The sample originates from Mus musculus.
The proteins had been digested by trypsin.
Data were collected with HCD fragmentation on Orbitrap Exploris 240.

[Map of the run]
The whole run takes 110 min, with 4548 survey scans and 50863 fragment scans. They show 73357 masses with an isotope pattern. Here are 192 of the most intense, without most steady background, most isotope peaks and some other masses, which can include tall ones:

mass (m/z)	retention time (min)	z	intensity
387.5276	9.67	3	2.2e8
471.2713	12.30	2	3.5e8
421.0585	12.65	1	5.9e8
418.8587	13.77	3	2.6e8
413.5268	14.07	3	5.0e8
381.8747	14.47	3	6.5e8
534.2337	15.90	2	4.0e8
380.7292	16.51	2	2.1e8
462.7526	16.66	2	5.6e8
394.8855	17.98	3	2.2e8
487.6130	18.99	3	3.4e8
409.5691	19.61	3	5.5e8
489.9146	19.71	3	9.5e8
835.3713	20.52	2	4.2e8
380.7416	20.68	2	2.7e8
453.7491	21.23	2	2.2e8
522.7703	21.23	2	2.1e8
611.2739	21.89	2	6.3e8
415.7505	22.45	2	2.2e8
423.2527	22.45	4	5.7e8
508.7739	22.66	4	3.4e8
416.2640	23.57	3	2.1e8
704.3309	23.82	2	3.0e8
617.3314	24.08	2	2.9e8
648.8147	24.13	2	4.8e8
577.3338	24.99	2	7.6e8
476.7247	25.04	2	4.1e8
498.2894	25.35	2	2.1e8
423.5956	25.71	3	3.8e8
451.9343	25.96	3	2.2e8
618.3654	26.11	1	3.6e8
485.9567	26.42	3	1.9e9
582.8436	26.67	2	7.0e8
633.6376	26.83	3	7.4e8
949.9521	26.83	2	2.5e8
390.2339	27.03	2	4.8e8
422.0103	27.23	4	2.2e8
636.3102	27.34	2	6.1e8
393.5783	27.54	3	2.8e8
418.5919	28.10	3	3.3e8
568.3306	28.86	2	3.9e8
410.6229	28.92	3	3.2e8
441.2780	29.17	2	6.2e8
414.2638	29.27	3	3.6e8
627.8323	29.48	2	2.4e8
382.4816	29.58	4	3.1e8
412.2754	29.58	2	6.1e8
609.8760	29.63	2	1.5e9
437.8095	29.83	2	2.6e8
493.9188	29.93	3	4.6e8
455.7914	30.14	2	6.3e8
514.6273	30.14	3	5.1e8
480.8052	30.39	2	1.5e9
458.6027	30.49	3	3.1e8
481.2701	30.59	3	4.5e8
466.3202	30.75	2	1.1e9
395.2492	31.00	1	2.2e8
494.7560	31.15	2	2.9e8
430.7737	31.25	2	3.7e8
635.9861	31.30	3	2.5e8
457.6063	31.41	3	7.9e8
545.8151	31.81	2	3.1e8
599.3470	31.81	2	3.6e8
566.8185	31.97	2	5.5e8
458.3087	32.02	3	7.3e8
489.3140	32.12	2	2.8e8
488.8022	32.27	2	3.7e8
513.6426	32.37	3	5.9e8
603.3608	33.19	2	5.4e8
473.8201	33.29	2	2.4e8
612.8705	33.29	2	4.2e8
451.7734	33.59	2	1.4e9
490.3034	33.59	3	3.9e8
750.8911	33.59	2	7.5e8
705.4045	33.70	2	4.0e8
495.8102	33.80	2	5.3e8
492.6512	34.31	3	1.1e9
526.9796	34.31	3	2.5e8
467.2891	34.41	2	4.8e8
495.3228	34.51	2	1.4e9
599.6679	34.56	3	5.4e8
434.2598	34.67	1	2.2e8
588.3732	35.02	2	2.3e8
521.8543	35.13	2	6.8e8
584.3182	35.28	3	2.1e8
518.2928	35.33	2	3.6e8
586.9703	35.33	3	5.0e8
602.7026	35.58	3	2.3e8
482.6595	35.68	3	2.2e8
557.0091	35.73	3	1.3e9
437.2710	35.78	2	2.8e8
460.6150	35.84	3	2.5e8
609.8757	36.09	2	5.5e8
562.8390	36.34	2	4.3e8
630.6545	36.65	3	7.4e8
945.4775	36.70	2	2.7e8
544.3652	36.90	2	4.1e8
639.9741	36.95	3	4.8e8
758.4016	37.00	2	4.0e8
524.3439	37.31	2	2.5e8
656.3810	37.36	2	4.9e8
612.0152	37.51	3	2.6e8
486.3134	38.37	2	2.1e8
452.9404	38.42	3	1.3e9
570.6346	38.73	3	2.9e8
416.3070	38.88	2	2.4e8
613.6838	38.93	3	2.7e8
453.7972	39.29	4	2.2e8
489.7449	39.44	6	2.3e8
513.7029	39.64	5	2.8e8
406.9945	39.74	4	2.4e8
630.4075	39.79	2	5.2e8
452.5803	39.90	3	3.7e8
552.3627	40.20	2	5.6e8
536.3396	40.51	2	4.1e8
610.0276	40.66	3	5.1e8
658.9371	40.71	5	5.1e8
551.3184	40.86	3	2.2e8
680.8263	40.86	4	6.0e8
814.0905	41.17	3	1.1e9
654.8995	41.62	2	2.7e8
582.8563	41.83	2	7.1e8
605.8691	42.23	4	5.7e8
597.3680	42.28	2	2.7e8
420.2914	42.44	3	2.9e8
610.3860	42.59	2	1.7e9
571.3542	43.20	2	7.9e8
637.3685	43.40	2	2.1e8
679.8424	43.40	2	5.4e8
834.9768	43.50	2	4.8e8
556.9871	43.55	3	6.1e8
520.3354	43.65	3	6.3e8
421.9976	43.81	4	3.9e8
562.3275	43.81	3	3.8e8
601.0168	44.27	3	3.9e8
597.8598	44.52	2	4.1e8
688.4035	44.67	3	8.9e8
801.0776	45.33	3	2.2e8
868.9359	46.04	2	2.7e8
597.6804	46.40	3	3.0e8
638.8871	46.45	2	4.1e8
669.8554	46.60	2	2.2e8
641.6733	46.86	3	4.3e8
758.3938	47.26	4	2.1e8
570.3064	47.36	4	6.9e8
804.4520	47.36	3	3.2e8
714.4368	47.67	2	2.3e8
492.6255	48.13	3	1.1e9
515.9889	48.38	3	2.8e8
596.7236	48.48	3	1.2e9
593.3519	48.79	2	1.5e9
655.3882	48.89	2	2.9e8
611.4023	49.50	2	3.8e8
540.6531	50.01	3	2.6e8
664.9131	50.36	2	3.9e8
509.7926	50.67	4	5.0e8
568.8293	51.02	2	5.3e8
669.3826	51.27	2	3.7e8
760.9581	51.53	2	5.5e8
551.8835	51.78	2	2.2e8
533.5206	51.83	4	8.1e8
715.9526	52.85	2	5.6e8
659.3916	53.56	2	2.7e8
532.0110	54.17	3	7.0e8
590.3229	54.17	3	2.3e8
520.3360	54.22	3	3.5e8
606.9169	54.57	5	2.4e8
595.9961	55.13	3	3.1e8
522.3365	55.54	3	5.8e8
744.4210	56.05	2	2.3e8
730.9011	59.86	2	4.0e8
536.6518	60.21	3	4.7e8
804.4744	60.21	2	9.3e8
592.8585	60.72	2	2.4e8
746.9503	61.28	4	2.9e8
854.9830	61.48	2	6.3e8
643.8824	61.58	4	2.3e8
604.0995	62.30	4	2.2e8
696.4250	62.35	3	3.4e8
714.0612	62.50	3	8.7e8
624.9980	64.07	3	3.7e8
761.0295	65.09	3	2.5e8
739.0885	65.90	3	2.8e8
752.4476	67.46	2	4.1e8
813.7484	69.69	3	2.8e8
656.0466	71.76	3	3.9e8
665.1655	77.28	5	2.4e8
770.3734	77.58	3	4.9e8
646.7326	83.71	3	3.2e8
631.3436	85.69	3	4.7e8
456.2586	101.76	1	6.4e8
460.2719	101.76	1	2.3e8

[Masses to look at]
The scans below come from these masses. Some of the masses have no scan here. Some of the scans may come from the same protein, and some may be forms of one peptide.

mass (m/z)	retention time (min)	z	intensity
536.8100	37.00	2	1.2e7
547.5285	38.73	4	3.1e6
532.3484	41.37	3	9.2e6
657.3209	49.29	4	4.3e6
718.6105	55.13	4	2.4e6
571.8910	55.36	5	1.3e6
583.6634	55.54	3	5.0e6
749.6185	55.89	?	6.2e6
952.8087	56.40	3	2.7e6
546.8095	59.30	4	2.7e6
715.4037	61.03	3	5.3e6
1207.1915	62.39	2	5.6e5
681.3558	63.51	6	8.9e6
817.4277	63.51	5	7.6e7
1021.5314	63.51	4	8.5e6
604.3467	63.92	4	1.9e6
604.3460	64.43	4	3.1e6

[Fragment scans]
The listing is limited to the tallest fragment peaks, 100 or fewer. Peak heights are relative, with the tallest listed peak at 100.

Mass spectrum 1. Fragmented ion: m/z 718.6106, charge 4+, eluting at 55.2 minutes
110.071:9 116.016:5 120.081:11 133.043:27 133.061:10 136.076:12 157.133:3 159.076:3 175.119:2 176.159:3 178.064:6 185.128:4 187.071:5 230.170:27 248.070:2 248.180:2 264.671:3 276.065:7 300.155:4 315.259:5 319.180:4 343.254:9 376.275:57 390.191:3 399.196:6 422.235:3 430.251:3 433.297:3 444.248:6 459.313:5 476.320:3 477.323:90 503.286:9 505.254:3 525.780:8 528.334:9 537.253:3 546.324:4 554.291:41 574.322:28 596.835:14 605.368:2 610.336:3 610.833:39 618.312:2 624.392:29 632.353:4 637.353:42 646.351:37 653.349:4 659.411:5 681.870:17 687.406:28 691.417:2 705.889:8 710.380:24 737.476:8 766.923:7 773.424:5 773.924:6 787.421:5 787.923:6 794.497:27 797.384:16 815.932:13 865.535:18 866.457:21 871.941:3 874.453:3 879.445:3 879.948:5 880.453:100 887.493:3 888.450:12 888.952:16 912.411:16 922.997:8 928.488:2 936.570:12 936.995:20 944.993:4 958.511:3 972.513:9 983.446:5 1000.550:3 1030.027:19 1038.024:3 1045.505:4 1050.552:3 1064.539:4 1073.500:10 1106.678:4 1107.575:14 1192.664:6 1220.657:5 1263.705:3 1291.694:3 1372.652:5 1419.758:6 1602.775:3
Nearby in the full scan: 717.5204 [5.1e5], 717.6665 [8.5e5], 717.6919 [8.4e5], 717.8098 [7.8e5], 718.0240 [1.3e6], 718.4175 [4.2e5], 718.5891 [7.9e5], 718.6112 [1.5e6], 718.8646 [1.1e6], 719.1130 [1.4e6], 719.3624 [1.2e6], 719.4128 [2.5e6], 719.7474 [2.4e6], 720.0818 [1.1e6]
Call: unidentified

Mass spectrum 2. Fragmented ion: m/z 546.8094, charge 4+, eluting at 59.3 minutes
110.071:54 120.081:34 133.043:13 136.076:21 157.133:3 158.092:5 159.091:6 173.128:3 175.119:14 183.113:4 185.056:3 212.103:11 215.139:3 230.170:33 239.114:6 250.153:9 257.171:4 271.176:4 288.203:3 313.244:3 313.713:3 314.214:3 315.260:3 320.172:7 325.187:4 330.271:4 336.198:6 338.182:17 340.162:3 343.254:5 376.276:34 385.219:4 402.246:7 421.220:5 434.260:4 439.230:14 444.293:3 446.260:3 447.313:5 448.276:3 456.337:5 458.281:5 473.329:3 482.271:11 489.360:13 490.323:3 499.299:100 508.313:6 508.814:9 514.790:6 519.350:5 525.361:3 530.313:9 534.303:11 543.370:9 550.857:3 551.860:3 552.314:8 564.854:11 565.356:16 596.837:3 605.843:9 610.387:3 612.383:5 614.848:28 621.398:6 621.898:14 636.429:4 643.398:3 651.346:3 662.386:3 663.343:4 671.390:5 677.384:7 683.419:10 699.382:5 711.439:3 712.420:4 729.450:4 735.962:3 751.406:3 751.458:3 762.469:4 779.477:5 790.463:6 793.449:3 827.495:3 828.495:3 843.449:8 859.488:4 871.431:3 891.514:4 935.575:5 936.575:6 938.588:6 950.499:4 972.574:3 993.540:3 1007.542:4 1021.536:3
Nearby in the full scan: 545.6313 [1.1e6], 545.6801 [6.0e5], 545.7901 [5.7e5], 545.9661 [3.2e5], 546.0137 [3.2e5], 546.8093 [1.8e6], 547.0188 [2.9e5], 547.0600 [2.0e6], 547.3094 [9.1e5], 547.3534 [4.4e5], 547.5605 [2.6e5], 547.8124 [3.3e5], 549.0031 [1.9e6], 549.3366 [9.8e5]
Call: SLHTLFGDK[+229.1629]LC[+57.0215]AIPNLR
Estimated confidence: almost certain, 99%
Matched peaks: Imm-H at 110.07, Imm-F at 120.08, Imm-C(cam) at 133.04, y1-NH3 at 158.09, a2 at 173.13, y1 at 175.12, b2-H2O at 183.11, PN internal at 212.10, TL internal at 215.14, tag ion at 230.17, HT internal at 239.11, y4++ at 250.15, y2-NH3 at 271.18, y2 at 288.20, b3-H2O at 320.17, IPN internal at 325.19, b3 at 338.18, y3-NH3 at 385.22, y3 at 402.25, b4-H2O at 421.22, b4 at 439.23, y4-NH3 at 482.27, y4 at 499.30, GDK[+229.1629] internal at 530.31, b5-H2O at 534.30, b5 at 552.31, b9-H2O++ at 605.84, y5 at 612.38, b9++ at 614.85, GDK[+229.1629]L internal at 643.40, b10-H2O++ at 662.39, b10++ at 671.39, FGDK[+229.1629] internal at 677.38, y6 at 683.42, b6 at 699.38, b11++ at 751.41, y7 at 843.45, b8 at 871.43

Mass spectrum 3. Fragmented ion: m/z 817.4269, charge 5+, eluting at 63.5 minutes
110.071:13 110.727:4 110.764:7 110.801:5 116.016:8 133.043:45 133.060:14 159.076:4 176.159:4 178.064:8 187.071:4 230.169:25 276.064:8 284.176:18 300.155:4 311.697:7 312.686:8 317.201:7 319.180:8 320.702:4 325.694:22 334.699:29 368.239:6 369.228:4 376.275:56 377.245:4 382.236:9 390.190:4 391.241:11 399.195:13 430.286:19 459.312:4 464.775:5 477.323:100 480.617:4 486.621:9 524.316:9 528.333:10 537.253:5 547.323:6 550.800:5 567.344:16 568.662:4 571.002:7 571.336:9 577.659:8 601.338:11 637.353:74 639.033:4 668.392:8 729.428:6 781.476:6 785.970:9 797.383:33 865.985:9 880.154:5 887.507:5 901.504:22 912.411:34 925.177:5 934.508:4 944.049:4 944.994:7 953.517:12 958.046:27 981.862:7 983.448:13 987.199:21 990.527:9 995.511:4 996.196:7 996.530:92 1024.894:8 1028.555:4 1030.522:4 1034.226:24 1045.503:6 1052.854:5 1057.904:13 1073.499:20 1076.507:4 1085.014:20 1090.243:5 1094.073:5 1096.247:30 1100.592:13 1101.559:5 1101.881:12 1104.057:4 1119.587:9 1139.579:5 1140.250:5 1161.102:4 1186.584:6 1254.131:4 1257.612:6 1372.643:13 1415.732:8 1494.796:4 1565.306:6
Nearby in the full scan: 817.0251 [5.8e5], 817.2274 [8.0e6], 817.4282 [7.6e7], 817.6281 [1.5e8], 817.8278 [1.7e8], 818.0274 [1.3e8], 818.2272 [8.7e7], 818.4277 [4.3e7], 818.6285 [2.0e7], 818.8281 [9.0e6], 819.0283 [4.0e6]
Call: [+229.1629]-SLHTLFGDK[+229.1629]LC[+57.0215]AIPNLRENYGELADC[+57.0215]C[+57.0215]TK[+229.1629]
Estimated confidence: almost certain, 99%
Matched peaks: Imm-H at 110.07, Imm-C(cam) at 133.04, GE-CO internal at 159.08, GE internal at 187.07, tag ion at 230.17, DC[+57.0215] internal at 276.06, b3++ at 284.18, GEL internal at 300.16, b1 at 317.20, y3++ at 319.18, b4-H2O++ at 325.69, b4++ at 334.70, y1 at 376.28, b5-H2O++ at 382.24, y4-H2O++ at 390.19, b5++ at 391.24, y4++ at 399.20, b2 at 430.29, y2-H2O at 459.31, b6++ at 464.78, y2 at 477.32, b9+++ at 486.62, b10+++ at 524.32, b8++ at 550.80, b3 at 567.34, b11+++ at 577.66, b12+++ at 601.34, y3 at 637.35, b13+++ at 639.03, b4 at 668.39, b9++ at 729.43, b5 at 781.48, b10++ at 785.97, y4 at 797.38, b11++ at 865.99, b19+++ at 880.15, b12++ at 901.50, y5 at 912.41, b20+++ at 934.51, b21+++ at 953.52, b13++ at 958.05, y6 at 983.45, b22+++ at 996.53, b23+++ at 1034.23, b24+++ at 1057.90, y16-NH3++ at 1076.51, y16++ at 1085.01, b25+++ at 1096.25, b8 at 1100.59

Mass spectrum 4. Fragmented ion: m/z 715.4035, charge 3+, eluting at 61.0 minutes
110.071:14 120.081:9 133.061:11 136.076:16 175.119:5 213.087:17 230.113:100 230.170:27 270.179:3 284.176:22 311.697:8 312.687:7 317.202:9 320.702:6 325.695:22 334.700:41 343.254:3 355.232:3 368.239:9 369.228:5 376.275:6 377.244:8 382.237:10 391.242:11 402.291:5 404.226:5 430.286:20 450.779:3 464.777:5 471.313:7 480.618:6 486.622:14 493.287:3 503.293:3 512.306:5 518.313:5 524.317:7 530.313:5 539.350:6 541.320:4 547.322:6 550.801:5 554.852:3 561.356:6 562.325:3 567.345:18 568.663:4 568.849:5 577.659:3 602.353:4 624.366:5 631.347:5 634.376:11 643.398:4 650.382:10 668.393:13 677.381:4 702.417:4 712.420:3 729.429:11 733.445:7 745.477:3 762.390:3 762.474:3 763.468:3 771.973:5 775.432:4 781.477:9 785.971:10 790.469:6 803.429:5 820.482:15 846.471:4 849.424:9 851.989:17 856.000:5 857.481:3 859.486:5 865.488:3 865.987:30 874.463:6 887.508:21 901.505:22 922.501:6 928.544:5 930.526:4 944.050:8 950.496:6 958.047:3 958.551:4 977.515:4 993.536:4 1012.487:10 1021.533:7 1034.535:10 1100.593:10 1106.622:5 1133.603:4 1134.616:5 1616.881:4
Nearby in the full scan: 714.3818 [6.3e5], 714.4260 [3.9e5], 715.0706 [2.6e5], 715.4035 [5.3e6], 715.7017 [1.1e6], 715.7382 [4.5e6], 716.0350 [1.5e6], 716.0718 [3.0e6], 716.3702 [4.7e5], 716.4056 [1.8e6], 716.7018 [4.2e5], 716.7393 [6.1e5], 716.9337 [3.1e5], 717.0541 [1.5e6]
Compared with scan 3, this peptide measures about 1938.91 Da lighter. The peaks in common include that scan's b6++, b8, b8++, b9++, b10++, b11++, b12++ and b13++.
Call: [+229.1629]-SLHTLFGDK[+229.1629]LC[+57.0215]AIPN
Estimated confidence: almost certain, 99%
Matched peaks: Imm-H at 110.07, Imm-F at 120.08, y1 at 133.06, y2-NH3 at 213.09, y2 at 230.11, tag ion at 230.17, b3++ at 284.18, b1 at 317.20, b4-H2O++ at 325.70, b4++ at 334.70, b5-H2O++ at 382.24, b5++ at 391.24, a2 at 402.29, b2 at 430.29, b6++ at 464.78, b7++ at 493.29, GDK[+229.1629] internal at 530.31, a3 at 539.35, b8++ at 550.80, b3 at 567.35, GDK[+229.1629]L internal at 643.40, b4-H2O at 650.38, b4 at 668.39, FGDK[+229.1629] internal at 677.38, K[+229.1629]LC[+57.0215]A internal at 702.42, b9++ at 729.43, b5-H2O at 763.47, b5 at 781.48, b10++ at 785.97, b11-NH3++ at 857.48, b11++ at 865.99, b12++ at 901.51, b6 at 928.54, b13++ at 958.05, b13++ M+1 at 958.55, b8 at 1100.59

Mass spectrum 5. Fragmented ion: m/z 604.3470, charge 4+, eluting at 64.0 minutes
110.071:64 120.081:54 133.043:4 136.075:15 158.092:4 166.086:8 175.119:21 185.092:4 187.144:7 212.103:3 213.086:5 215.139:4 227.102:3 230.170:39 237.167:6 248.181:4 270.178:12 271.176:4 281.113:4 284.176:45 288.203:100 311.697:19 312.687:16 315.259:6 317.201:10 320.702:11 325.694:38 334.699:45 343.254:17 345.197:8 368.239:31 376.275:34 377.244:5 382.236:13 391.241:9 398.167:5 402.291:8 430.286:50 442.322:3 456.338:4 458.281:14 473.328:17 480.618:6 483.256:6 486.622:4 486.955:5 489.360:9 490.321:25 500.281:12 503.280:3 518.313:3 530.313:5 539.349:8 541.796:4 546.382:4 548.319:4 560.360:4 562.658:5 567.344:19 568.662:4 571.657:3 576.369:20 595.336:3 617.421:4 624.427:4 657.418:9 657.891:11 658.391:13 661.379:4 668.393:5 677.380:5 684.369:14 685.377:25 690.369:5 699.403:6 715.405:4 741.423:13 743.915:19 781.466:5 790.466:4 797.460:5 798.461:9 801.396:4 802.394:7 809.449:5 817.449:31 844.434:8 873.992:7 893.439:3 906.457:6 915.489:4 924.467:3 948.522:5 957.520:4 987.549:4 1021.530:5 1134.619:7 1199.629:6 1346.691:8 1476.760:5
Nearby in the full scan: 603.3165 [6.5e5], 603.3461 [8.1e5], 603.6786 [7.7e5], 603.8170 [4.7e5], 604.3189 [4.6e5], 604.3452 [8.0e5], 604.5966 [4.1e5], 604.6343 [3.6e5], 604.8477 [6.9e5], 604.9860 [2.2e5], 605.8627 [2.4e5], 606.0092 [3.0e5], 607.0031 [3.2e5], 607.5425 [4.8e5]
Against scan 4, this peptide measures about 270.17 Da heavier. Shared peaks include scan 4's b1, b2, b3, b3++, b4, b4++ and b5++. Shifted by that mass: that scan's y2 to 500.28 (y4 here).
Call: [+229.1629]-SLHTLFGDK[+229.1629]LC[+57.0215]AIPN[+0.9840]LR
Estimated confidence: almost certain, 99%
Matched peaks: Imm-H at 110.07, Imm-F at 120.08, Imm-C(cam) at 133.04, y1-NH3 at 158.09, y1 at 175.12, PN[+0.9840]-CO internal at 185.09, TL-CO internal at 187.14, PN[+0.9840] internal at 213.09, TL internal at 215.14, tag ion at 230.17, y2-NH3 at 271.18, b3++ at 284.18, y2 at 288.20, b1 at 317.20, b4-H2O++ at 325.69, b4++ at 334.70, b5-H2O++ at 382.24, b5++ at 391.24, a2 at 402.29, b2 at 430.29, y4-NH3 at 483.26, b9+++ at 486.62, b9+++ M+1 at 486.96, y4 at 500.28, GDK[+229.1629] internal at 530.31, a3 at 539.35, b8-H2O++ at 541.80, b3 at 567.34, y9++ at 657.89, y9++ M+1 at 658.39, b4 at 668.39, FGDK[+229.1629] internal at 677.38, y10++ at 715.41, y11++ at 743.92, y12++ at 817.45, y7 at 844.43, y13++ at 873.99, y8 at 957.52

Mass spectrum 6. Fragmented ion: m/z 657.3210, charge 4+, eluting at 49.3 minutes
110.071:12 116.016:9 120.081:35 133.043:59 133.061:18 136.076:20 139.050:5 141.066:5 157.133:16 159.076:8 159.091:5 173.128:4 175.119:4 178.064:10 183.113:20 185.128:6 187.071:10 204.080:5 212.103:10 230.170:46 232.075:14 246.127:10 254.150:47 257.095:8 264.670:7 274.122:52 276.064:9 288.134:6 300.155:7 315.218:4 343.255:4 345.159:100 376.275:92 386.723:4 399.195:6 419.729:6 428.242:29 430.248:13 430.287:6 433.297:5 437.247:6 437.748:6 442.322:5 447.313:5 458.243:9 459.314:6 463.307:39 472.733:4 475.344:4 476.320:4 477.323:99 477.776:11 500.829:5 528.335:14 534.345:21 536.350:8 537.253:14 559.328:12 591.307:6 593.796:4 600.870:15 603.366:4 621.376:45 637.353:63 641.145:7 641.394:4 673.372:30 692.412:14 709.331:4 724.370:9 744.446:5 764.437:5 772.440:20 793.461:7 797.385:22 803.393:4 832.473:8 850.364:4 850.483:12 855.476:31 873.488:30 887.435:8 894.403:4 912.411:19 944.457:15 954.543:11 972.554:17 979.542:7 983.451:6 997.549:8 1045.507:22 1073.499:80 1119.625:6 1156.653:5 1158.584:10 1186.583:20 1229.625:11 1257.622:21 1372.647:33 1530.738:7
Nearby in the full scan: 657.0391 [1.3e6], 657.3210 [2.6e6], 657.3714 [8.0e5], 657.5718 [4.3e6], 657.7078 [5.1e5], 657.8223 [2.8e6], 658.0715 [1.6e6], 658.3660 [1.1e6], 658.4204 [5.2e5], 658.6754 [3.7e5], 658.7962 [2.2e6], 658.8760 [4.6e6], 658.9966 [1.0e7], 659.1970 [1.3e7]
Relative to scan 3, this peptide measures about 1456.84 Da lighter. Recurring here: scan 3's y1, y2, y3, y4, y4++, y5 and y6.
Call: LC[+57.0215]AIPNLRENYGELADC[+57.0215]C[+57.0215]TK[+229.1629]
Estimated confidence: almost certain, 99%
Matched peaks: Imm-C(cam) at 133.04, Imm-Y at 136.08, tag ion at 230.17, a2 at 246.13, b2 at 274.12, GEL internal at 300.16, b3 at 345.16, y1 at 376.28, y4++ at 399.20, a4 at 430.25, b4 at 458.24, y2-H2O at 459.31, y2 at 477.32, b10++ at 591.31, y3 at 637.35, PNLREN internal at 724.37, y4 at 797.39, y5-H2O at 894.40, y5 at 912.41, y6 at 983.45, b13 at 1530.74

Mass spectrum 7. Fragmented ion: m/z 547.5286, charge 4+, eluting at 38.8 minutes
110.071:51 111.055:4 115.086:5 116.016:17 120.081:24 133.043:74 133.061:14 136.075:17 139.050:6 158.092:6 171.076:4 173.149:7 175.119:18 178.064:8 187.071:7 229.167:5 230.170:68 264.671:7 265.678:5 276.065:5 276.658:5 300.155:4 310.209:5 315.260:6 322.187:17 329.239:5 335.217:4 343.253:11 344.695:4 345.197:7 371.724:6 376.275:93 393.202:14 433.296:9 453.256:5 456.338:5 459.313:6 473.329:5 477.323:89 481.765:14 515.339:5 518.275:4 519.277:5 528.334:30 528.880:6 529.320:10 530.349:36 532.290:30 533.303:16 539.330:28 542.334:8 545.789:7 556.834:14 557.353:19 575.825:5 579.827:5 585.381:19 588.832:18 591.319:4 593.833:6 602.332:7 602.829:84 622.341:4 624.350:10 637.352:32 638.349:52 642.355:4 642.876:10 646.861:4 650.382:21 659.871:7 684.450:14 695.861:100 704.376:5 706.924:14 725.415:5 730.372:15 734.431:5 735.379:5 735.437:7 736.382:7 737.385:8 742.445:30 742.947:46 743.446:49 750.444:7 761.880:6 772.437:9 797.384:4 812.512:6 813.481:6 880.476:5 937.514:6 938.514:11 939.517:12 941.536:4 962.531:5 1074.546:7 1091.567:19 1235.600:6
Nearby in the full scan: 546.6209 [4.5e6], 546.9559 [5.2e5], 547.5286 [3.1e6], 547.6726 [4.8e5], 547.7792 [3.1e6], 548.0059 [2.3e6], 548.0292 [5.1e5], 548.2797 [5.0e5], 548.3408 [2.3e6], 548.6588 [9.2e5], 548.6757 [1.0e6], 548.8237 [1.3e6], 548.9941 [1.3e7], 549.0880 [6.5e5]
Relative to scan 6, the neutral mass is about 439.17 Da lighter. Shared peaks include that scan's y1, y2, y3 and y4. Moved by the same mass, divided by the ion's charge: that scan's b10++ to 371.72 (b4++ here), b13 to 1091.57 (b7 here).
Call: [+229.1629]-LRENYGELADC[+57.0215]C[+57.0215]TK[+229.1629]
Estimated confidence: almost certain, 99%
Matched peaks: Imm-C(cam) at 133.04, Imm-Y at 136.08, tag ion at 230.17, GEL internal at 300.16, a1 at 315.26, b1 at 343.25, b4++ at 371.72, y1 at 376.28, b5++ at 453.26, y2-H2O at 459.31, y2 at 477.32, b6++ at 481.77, b8++ at 602.83, y3 at 637.35, b9++ at 638.35, b10++ at 695.86, b4-NH3 at 725.42, b4 at 742.45, y4 at 797.38, b6 at 962.53, b7-NH3 at 1074.55, b7 at 1091.57

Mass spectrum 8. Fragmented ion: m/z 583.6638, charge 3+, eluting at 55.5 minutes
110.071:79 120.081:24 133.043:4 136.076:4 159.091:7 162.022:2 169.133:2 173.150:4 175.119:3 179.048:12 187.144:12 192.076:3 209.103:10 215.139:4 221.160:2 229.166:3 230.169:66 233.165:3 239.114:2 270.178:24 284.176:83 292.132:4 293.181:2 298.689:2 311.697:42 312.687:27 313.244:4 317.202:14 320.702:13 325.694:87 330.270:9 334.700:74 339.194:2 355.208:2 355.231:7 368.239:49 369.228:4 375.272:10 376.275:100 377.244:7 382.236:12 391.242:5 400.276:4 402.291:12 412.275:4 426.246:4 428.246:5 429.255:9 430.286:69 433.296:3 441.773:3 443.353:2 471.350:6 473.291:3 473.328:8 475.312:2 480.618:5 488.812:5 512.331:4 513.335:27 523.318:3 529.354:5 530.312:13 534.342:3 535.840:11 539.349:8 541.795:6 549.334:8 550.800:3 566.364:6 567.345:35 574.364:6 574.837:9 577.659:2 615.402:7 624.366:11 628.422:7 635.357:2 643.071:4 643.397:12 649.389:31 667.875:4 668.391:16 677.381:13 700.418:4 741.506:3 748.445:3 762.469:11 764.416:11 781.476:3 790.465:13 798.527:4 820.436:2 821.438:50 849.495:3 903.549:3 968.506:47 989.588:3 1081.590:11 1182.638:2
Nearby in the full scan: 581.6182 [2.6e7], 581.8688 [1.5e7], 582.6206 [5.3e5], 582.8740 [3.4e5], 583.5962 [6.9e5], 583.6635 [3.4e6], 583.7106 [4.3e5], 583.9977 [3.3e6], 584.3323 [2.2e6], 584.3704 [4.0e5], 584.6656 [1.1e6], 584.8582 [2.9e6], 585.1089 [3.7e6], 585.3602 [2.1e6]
Against scan 4, this peptide measures about 395.22 Da lighter. Recurring here: that scan's b2, b3, b3++, b4, b4++, b5, b5++ and b8++.
Call: [+229.1629]-SLHTLFGDK[+229.1629]LC[+57.0215]
Estimated confidence: almost certain, 99%
Matched peaks: Imm-H at 110.07, Imm-F at 120.08, Imm-C(cam) at 133.04, y1 at 179.05, TL-CO internal at 187.14, TL internal at 215.14, tag ion at 230.17, HT internal at 239.11, b3++ at 284.18, y2 at 292.13, b1 at 317.20, b4-H2O++ at 325.69, b4++ at 334.70, b5-H2O++ at 382.24, b5++ at 391.24, a2 at 402.29, b2-H2O at 412.28, b2 at 430.29, K[+229.1629]L-CO internal at 443.35, K[+229.1629]L internal at 471.35, DK[+229.1629] internal at 473.29, GDK[+229.1629] internal at 530.31, a3 at 539.35, b8-H2O++ at 541.80, b3-H2O at 549.33, b8++ at 550.80, b3 at 567.35, precursor-H2O+++ at 577.66, GDK[+229.1629]L internal at 643.40, y3 at 649.39, b4 at 668.39, FGDK[+229.1629] internal at 677.38, y4 at 764.42, b5 at 781.48, y5 at 821.44, y6 at 968.51, y7 at 1081.59, y8 at 1182.64

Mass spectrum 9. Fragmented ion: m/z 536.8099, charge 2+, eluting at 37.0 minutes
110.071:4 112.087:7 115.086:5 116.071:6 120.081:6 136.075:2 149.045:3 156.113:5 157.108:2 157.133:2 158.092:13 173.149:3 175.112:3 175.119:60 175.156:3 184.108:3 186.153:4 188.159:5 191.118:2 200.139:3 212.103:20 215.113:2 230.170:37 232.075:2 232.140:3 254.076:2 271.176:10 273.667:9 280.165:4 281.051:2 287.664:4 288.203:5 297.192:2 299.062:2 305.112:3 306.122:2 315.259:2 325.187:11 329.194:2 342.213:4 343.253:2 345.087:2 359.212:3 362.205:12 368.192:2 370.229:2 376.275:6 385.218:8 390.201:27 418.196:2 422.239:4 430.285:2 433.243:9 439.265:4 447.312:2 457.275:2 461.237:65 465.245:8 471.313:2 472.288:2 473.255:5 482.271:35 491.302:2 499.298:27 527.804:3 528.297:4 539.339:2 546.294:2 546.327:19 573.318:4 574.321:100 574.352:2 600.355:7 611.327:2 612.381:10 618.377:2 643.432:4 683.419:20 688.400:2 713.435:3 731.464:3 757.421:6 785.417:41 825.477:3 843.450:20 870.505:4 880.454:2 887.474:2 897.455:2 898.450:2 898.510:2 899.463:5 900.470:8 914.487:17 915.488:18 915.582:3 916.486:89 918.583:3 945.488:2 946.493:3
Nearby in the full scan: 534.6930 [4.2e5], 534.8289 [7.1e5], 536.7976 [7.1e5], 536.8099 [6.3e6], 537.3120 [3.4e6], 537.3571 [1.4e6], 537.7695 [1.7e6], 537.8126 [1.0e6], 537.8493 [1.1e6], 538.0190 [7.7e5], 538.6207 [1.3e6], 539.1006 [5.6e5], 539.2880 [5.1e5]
Compared with scan 2, the neutral mass is about 1111.60 Da lighter. Shared peaks include scan 2's y1, y2, y4, y5 and y6.
Call: [+229.1629]-C[+57.0215]AIPNLR
Estimated confidence: highly likely, 90%
Matched peaks: Imm-R-NH3 at 112.09, y1-H2O at 157.11, y1-NH3 at 158.09, y1 at 175.12, PN-CO internal at 184.11, PN internal at 212.10, tag ion at 230.17, y2-NH3 at 271.18, y2 at 288.20, IPN internal at 325.19, y6++ at 342.21, a1 at 362.21, y3-NH3 at 385.22, b1 at 390.20, a2 at 433.24, b2 at 461.24, y4-NH3 at 482.27, y4 at 499.30, precursor-H2O++ at 527.80, precursor-NH3++ at 528.30, a3 at 546.33, b3 at 574.32, y5 at 612.38, y6 at 683.42, a5 at 757.42, b5 at 785.42

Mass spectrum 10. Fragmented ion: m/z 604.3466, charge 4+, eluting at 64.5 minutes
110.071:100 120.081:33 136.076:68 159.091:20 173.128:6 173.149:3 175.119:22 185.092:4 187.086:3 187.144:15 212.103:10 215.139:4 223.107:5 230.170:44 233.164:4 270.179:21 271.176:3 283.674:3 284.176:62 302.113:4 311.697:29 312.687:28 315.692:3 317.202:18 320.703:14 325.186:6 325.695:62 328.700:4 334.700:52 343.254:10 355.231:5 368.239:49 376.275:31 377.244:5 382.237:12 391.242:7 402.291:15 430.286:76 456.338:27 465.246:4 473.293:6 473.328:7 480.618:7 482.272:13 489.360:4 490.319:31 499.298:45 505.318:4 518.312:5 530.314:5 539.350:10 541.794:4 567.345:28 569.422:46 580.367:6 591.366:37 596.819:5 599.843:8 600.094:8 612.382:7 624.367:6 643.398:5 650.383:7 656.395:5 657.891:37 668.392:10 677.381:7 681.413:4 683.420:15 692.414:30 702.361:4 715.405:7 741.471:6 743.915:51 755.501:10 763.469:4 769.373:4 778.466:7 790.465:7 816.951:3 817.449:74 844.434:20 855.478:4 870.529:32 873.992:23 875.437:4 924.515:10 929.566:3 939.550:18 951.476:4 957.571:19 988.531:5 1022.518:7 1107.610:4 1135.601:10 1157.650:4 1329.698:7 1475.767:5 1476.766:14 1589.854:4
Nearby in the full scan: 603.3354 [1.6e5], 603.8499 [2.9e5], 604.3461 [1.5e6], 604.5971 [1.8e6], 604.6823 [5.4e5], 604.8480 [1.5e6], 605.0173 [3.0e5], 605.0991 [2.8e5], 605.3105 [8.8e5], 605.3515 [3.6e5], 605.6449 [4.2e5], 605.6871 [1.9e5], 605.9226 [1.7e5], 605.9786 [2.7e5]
The same neutral mass and time as scan 5, whose b4++, b5++, y7, y9++, y10++, y11++, y12++ and y13++ recur. So it is probably the same peptide, although on its own this scan gives no match.
Call: no confident match

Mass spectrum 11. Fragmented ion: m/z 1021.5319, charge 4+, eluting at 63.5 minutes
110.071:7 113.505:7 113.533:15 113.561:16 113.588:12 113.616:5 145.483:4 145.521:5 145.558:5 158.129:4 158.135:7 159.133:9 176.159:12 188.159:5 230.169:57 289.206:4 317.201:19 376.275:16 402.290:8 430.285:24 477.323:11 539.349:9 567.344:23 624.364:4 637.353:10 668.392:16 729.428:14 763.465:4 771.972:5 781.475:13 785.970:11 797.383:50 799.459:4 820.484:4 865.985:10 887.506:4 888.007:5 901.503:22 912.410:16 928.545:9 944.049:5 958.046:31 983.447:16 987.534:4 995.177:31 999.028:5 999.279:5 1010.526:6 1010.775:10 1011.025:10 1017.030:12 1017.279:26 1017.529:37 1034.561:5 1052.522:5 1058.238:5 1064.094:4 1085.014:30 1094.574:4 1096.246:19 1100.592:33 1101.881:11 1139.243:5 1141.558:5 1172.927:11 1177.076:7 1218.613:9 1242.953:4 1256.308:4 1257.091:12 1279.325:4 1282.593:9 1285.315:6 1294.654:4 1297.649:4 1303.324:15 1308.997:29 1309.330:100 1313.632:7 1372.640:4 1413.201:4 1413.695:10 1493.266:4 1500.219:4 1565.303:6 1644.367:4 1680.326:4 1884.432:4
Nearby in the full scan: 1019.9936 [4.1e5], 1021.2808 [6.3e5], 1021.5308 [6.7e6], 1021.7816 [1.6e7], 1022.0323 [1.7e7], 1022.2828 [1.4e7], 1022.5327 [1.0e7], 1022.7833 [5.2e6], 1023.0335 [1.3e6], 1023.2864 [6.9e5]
The same neutral mass as scan 3, at another charge and at about the same time. The peaks in common include that scan's b25+++, y1, y2, y3, y4, y5, y6 and y16++.
Call: [+229.1629]-SLHTLFGDK[+229.1629]LC[+57.0215]AIPNLRENYGELADC[+57.0215]C[+57.0215]TK[+229.1629]
Estimated confidence: almost certain, 99%
Matched peaks: Imm-H at 110.07, tag ion at 230.17, a1 at 289.21, b1 at 317.20, y1 at 376.28, a2 at 402.29, b2 at 430.29, y2 at 477.32, a3 at 539.35, b3 at 567.34, y3 at 637.35, b4 at 668.39, b9++ at 729.43, b5-H2O at 763.47, b5 at 781.48, b10++ at 785.97, y4 at 797.38, b11++ at 865.99, b12++ at 901.50, y5 at 912.41, b6 at 928.55, b13++ at 958.05, y6 at 983.45, y21+++ at 995.18, precursor-H2O++++ at 1017.03, precursor-NH3++++ at 1017.28, precursor-NH3++++ M+1 at 1017.53, y23+++ at 1052.52, y16++ at 1085.01, b25+++ at 1096.25, b8 at 1100.59, y25+++ at 1139.24, y17++ at 1141.56, y26+++ at 1172.93, y18++ at 1177.08, y27+++ at 1218.61, y28+++ at 1256.31, y19++ at 1257.09, y9 at 1282.59, y20++ at 1313.63

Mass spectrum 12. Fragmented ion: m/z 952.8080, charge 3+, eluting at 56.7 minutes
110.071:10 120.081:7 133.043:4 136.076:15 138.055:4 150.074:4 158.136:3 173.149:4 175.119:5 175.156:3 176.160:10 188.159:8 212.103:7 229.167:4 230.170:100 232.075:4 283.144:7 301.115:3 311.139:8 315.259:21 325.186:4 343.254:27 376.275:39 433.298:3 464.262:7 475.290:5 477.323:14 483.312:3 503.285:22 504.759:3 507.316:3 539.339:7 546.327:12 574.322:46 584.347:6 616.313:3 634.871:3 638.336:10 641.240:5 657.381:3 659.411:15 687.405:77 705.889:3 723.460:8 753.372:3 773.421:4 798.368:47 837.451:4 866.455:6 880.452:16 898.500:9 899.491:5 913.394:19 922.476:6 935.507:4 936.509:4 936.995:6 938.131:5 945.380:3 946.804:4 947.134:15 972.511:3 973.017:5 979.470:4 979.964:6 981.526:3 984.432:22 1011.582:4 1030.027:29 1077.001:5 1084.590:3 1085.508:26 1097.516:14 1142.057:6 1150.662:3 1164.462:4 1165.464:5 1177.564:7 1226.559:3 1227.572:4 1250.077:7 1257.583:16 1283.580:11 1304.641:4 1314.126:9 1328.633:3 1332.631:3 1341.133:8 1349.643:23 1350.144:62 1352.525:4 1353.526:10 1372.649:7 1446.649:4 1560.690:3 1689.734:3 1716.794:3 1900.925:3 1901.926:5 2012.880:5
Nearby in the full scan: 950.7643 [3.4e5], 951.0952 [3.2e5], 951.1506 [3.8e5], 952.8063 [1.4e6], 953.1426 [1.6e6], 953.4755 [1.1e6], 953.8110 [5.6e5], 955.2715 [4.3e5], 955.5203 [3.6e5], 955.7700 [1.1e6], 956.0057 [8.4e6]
Call: unidentified

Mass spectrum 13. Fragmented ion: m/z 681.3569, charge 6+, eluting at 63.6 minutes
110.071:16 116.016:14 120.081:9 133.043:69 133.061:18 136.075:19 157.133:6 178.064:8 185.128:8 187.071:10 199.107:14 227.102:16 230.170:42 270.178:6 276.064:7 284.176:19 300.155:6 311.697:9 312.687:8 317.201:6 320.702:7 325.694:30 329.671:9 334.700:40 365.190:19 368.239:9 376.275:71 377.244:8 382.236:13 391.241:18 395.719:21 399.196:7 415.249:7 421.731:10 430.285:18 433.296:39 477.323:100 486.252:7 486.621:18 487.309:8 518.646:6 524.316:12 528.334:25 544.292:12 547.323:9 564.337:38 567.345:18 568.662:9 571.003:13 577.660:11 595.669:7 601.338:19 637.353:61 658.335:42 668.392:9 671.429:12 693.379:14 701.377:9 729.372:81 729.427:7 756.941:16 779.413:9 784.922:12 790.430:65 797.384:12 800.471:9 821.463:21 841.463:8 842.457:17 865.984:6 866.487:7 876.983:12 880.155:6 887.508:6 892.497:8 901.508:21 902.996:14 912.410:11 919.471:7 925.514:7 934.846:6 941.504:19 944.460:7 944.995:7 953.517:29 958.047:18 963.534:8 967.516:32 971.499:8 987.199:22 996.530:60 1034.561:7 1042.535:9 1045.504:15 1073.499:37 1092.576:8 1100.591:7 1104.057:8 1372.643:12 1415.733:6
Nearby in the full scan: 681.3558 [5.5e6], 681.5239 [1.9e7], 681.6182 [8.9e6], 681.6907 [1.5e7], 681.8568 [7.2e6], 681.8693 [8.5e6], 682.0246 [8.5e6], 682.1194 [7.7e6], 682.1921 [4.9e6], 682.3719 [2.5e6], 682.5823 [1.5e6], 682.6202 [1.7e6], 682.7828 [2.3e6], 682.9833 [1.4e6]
The same neutral mass as scan 3, in a different charge state and at about the same time. The peaks in common include that scan's b21+++, b22+++, y1, y2, y3, y4, y4++ and y5.
Call: [+229.1629]-SLHTLFGDK[+229.1629]LC[+57.0215]AIPNLRENYGELADC[+57.0215]C[+57.0215]TK[+229.1629]
Estimated confidence: almost certain, 99%
Matched peaks: Imm-H at 110.07, Imm-F at 120.08, Imm-C(cam) at 133.04, Imm-Y at 136.08, tag ion at 230.17, b3++ at 284.18, GEL internal at 300.16, b1 at 317.20, b4-H2O++ at 325.69, b4++ at 334.70, y1 at 376.28, b5-H2O++ at 382.24, b5++ at 391.24, y4++ at 399.20, b2 at 430.29, y2 at 477.32, b9+++ at 486.62, b10+++ at 524.32, b3 at 567.35, b11+++ at 577.66, b12+++ at 601.34, y3 at 637.35, b4 at 668.39, b9++ at 729.43, y4 at 797.38, b11++ at 865.98, b11++ M+1 at 866.49, b19+++ at 880.16, b12-H2O++ at 892.50, b12++ at 901.51, y5 at 912.41, b21+++ at 953.52, b13++ at 958.05, b22+++ at 996.53, b8 at 1100.59
Probable co-eluting peptide: [+229.1629]-NAENAIEALK[+229.1629]EYEPEMGK[+229.1629]/4 at m/z 681.62, with b2 at 415.25, y2 at 433.30, b3 at 544.29, y3 at 564.34, b4 at 658.34, y4 at 693.38, b5 at 729.37, y5 at 790.43, b6 at 842.46, y6 at 919.47, b7 at 971.50, b8 at 1042.54

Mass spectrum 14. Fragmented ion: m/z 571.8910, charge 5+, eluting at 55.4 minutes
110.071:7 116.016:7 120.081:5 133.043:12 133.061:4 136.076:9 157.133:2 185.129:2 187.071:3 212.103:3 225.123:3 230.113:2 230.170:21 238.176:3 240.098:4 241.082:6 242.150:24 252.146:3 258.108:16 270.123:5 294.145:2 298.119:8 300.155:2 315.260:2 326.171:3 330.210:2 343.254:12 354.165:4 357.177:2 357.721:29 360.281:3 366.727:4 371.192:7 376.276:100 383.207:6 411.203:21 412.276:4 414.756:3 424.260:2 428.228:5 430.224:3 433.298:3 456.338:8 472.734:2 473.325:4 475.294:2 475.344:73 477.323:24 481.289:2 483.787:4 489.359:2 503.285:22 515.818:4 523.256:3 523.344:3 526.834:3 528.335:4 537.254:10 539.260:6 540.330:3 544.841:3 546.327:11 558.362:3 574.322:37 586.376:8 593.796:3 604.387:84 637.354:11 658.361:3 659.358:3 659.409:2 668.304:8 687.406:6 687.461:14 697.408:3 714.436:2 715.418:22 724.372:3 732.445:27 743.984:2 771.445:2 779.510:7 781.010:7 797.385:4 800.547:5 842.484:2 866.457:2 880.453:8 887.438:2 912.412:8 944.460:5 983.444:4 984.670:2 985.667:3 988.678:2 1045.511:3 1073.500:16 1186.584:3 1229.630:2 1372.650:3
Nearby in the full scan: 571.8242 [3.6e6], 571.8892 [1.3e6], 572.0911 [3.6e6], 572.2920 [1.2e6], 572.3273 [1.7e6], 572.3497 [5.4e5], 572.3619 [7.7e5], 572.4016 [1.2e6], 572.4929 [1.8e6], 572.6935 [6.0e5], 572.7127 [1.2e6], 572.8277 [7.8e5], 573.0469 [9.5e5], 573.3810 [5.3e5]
Against scan 6, this peptide measures about 229.16 Da heavier. Recurring here: that scan's y1, y2, y3, y4, y5 and y6. Shifted by that mass: that scan's b2 to 503.29, b3 to 574.32, b4 to 687.41.
Call: [+229.1629]-LC[+57.0215]AIPNLRENYGELADC[+57.0215]C[+57.0215]TK[+229.1629]
Estimated confidence: almost certain, 99%
Matched peaks: Imm-C(cam) at 133.04, Imm-Y at 136.08, tag ion at 230.17, GEL internal at 300.16, a1 at 315.26, b1 at 343.25, GELA internal at 371.19, y1 at 376.28, a2 at 475.29, y2 at 477.32, PNLR internal at 481.29, b2 at 503.29, a3 at 546.33, b3 at 574.32, y3 at 637.35, a4 at 659.41, b4 at 687.41, PNLREN internal at 724.37, y4 at 797.39, b13++ at 880.45, y5 at 912.41, y6 at 983.44

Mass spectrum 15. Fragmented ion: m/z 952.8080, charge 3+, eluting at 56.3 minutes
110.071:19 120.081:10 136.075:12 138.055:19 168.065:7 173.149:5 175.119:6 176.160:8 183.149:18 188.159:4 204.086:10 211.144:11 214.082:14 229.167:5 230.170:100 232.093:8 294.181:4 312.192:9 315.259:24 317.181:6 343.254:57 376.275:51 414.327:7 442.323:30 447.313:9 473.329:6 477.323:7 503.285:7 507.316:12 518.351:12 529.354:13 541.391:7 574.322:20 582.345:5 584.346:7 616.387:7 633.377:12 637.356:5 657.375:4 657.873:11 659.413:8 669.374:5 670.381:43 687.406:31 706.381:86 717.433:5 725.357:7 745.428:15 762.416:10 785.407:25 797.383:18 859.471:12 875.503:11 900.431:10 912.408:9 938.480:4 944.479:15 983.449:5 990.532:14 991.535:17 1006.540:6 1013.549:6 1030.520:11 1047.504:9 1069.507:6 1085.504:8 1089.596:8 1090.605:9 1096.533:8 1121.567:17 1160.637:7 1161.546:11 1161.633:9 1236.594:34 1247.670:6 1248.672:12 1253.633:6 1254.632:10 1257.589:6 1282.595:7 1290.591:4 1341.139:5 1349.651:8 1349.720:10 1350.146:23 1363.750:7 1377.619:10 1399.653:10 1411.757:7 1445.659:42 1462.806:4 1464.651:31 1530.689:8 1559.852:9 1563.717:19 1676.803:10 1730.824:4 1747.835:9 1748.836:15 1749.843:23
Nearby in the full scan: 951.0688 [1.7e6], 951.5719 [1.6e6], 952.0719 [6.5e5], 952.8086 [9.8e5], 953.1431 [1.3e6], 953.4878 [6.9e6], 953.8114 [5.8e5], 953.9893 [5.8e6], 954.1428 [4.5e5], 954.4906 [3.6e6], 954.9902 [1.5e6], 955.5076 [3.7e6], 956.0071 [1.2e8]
Against scan 14, this peptide measures about 0.98 Da heavier. Recurring here: that scan's b3, b4, y1, y2, y3, y4, y5 and y6.
Call: [+229.1629]-LC[+57.0215]AIPNLREN[+0.9840]YGELADC[+57.0215]C[+57.0215]TK[+229.1629]
Estimated confidence: almost certain, 98%
Matched peaks: Imm-Y at 136.08, tag ion at 230.17, a1 at 315.26, b1 at 343.25, y1 at 376.28, y2 at 477.32, b2 at 503.29, b3 at 574.32, b8++ at 584.35, y3 at 637.36, a4 at 659.41, b4 at 687.41, b10++ at 706.38, PNLREN[+0.9840] internal at 725.36, y4 at 797.38, y5 at 912.41, y6 at 983.45, b16++ at 1030.52, y16++ at 1085.50, y7 at 1096.53, y19++ at 1257.59, y9 at 1282.60, b10 at 1411.76, y10 at 1445.66

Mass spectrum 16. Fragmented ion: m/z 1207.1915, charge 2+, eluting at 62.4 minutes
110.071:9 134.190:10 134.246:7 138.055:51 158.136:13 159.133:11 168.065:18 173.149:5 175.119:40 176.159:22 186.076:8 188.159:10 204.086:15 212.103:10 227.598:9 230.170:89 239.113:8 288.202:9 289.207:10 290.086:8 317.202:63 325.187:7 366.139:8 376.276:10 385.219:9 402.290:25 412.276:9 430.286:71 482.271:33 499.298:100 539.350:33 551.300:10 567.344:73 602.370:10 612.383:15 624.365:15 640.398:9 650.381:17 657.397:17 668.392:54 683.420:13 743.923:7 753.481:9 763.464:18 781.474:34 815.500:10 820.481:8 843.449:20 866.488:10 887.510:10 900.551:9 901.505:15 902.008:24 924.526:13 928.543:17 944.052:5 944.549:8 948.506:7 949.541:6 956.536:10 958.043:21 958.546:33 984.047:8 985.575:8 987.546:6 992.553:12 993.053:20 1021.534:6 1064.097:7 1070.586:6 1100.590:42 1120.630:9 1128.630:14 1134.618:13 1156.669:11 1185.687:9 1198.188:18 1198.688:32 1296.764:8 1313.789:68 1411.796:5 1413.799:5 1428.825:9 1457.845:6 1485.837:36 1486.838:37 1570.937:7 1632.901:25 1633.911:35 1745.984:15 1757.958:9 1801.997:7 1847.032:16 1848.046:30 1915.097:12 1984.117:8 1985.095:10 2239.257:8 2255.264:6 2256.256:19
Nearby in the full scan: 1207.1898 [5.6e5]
Relative to scan 2, the neutral mass is about 229.16 Da heavier. Recurring here: scan 2's y1, y2, y4, y5, y6 and y7. Moved by the same mass: scan 2's b3 to 567.34, b4 to 668.39, b5 to 781.47, b6 to 928.54, b8 to 1100.59.
Call: [+229.1629]-SLHTLFGDK[+229.1629]LC[+57.0215]AIPNLR
Estimated confidence: almost certain, 99%
Matched peaks: Imm-H at 110.07, y1 at 175.12, PN internal at 212.10, tag ion at 230.17, HT internal at 239.11, y2 at 288.20, a1 at 289.21, b1 at 317.20, IPN internal at 325.19, y3-NH3 at 385.22, a2 at 402.29, b2-H2O at 412.28, b2 at 430.29, y4-NH3 at 482.27, y4 at 499.30, a3 at 539.35, b3 at 567.34, y5 at 612.38, a4 at 640.40, b4-H2O at 650.38, y9++ at 657.40, b4 at 668.39, y6 at 683.42, a5 at 753.48, b5-H2O at 763.46, b5 at 781.47, y7 at 843.45, a6 at 900.55, b12++ at 901.51, b12++ M+1 at 902.01, b6 at 928.54, b13-NH3++ at 949.54, y8 at 956.54, b13++ at 958.04, b13++ M+1 at 958.55, y15-NH3++ at 984.05, b7 at 985.58, y15++ at 992.55, y15++ M+1 at 993.05, b8 at 1100.59, precursor-H2O++ at 1198.19, precursor-NH3++ at 1198.69, y9-NH3 at 1296.76, y9 at 1313.79, y10-NH3 at 1411.80, y10 at 1428.83, b9 at 1457.85, y11 at 1485.84, y11 M+1 at 1486.84, b10 at 1570.94, y12 at 1632.90, y12 M+1 at 1633.91, y13 at 1745.98, b12 at 1802.00, y14 at 1847.03, y14 M+1 at 1848.05, b13 at 1915.10, y15 at 1984.12, b16 at 2239.26

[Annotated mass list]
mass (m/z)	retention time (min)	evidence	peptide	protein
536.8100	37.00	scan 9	[+229.1629]-C[+57.0215]AIPNLR	Alb
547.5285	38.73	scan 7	[+229.1629]-LRENYGELADC[+57.0215]C[+57.0215]TK[+229.1629]	Alb
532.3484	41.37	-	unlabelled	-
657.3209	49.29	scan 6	LC[+57.0215]AIPNLRENYGELADC[+57.0215]C[+57.0215]TK[+229.1629]	Alb
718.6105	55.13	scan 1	unlabelled	-
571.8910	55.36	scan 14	[+229.1629]-LC[+57.0215]AIPNLRENYGELADC[+57.0215]C[+57.0215]TK[+229.1629]	Alb
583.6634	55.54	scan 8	[+229.1629]-SLHTLFGDK[+229.1629]LC[+57.0215]	Alb
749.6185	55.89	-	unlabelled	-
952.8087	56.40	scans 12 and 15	[+229.1629]-LC[+57.0215]AIPNLREN[+0.9840]YGELADC[+57.0215]C[+57.0215]TK[+229.1629]	Alb
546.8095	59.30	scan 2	SLHTLFGDK[+229.1629]LC[+57.0215]AIPNLR	Alb
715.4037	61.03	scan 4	[+229.1629]-SLHTLFGDK[+229.1629]LC[+57.0215]AIPN	Alb
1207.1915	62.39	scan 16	[+229.1629]-SLHTLFGDK[+229.1629]LC[+57.0215]AIPNLR	Alb
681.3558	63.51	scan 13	[+229.1629]-SLHTLFGDK[+229.1629]LC[+57.0215]AIPNLRENYGELADC[+57.0215]C[+57.0215]TK[+229.1629]	Alb
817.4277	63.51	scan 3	[+229.1629]-SLHTLFGDK[+229.1629]LC[+57.0215]AIPNLRENYGELADC[+57.0215]C[+57.0215]TK[+229.1629]	Alb
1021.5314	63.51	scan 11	[+229.1629]-SLHTLFGDK[+229.1629]LC[+57.0215]AIPNLRENYGELADC[+57.0215]C[+57.0215]TK[+229.1629]	Alb
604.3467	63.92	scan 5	[+229.1629]-SLHTLFGDK[+229.1629]LC[+57.0215]AIPN[+0.9840]LR	Alb
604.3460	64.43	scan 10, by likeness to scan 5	[+229.1629]-SLHTLFGDK[+229.1629]LC[+57.0215]AIPN[+0.9840]LR	Alb

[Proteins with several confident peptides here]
- Scans 2, 3, 4, 5, 6, 7, 8, 9, 11, 13, 14, 15 and 16: 7 peptides of Albumin (Alb, P07724). These scans cover residues 89-117 of its 608 residues.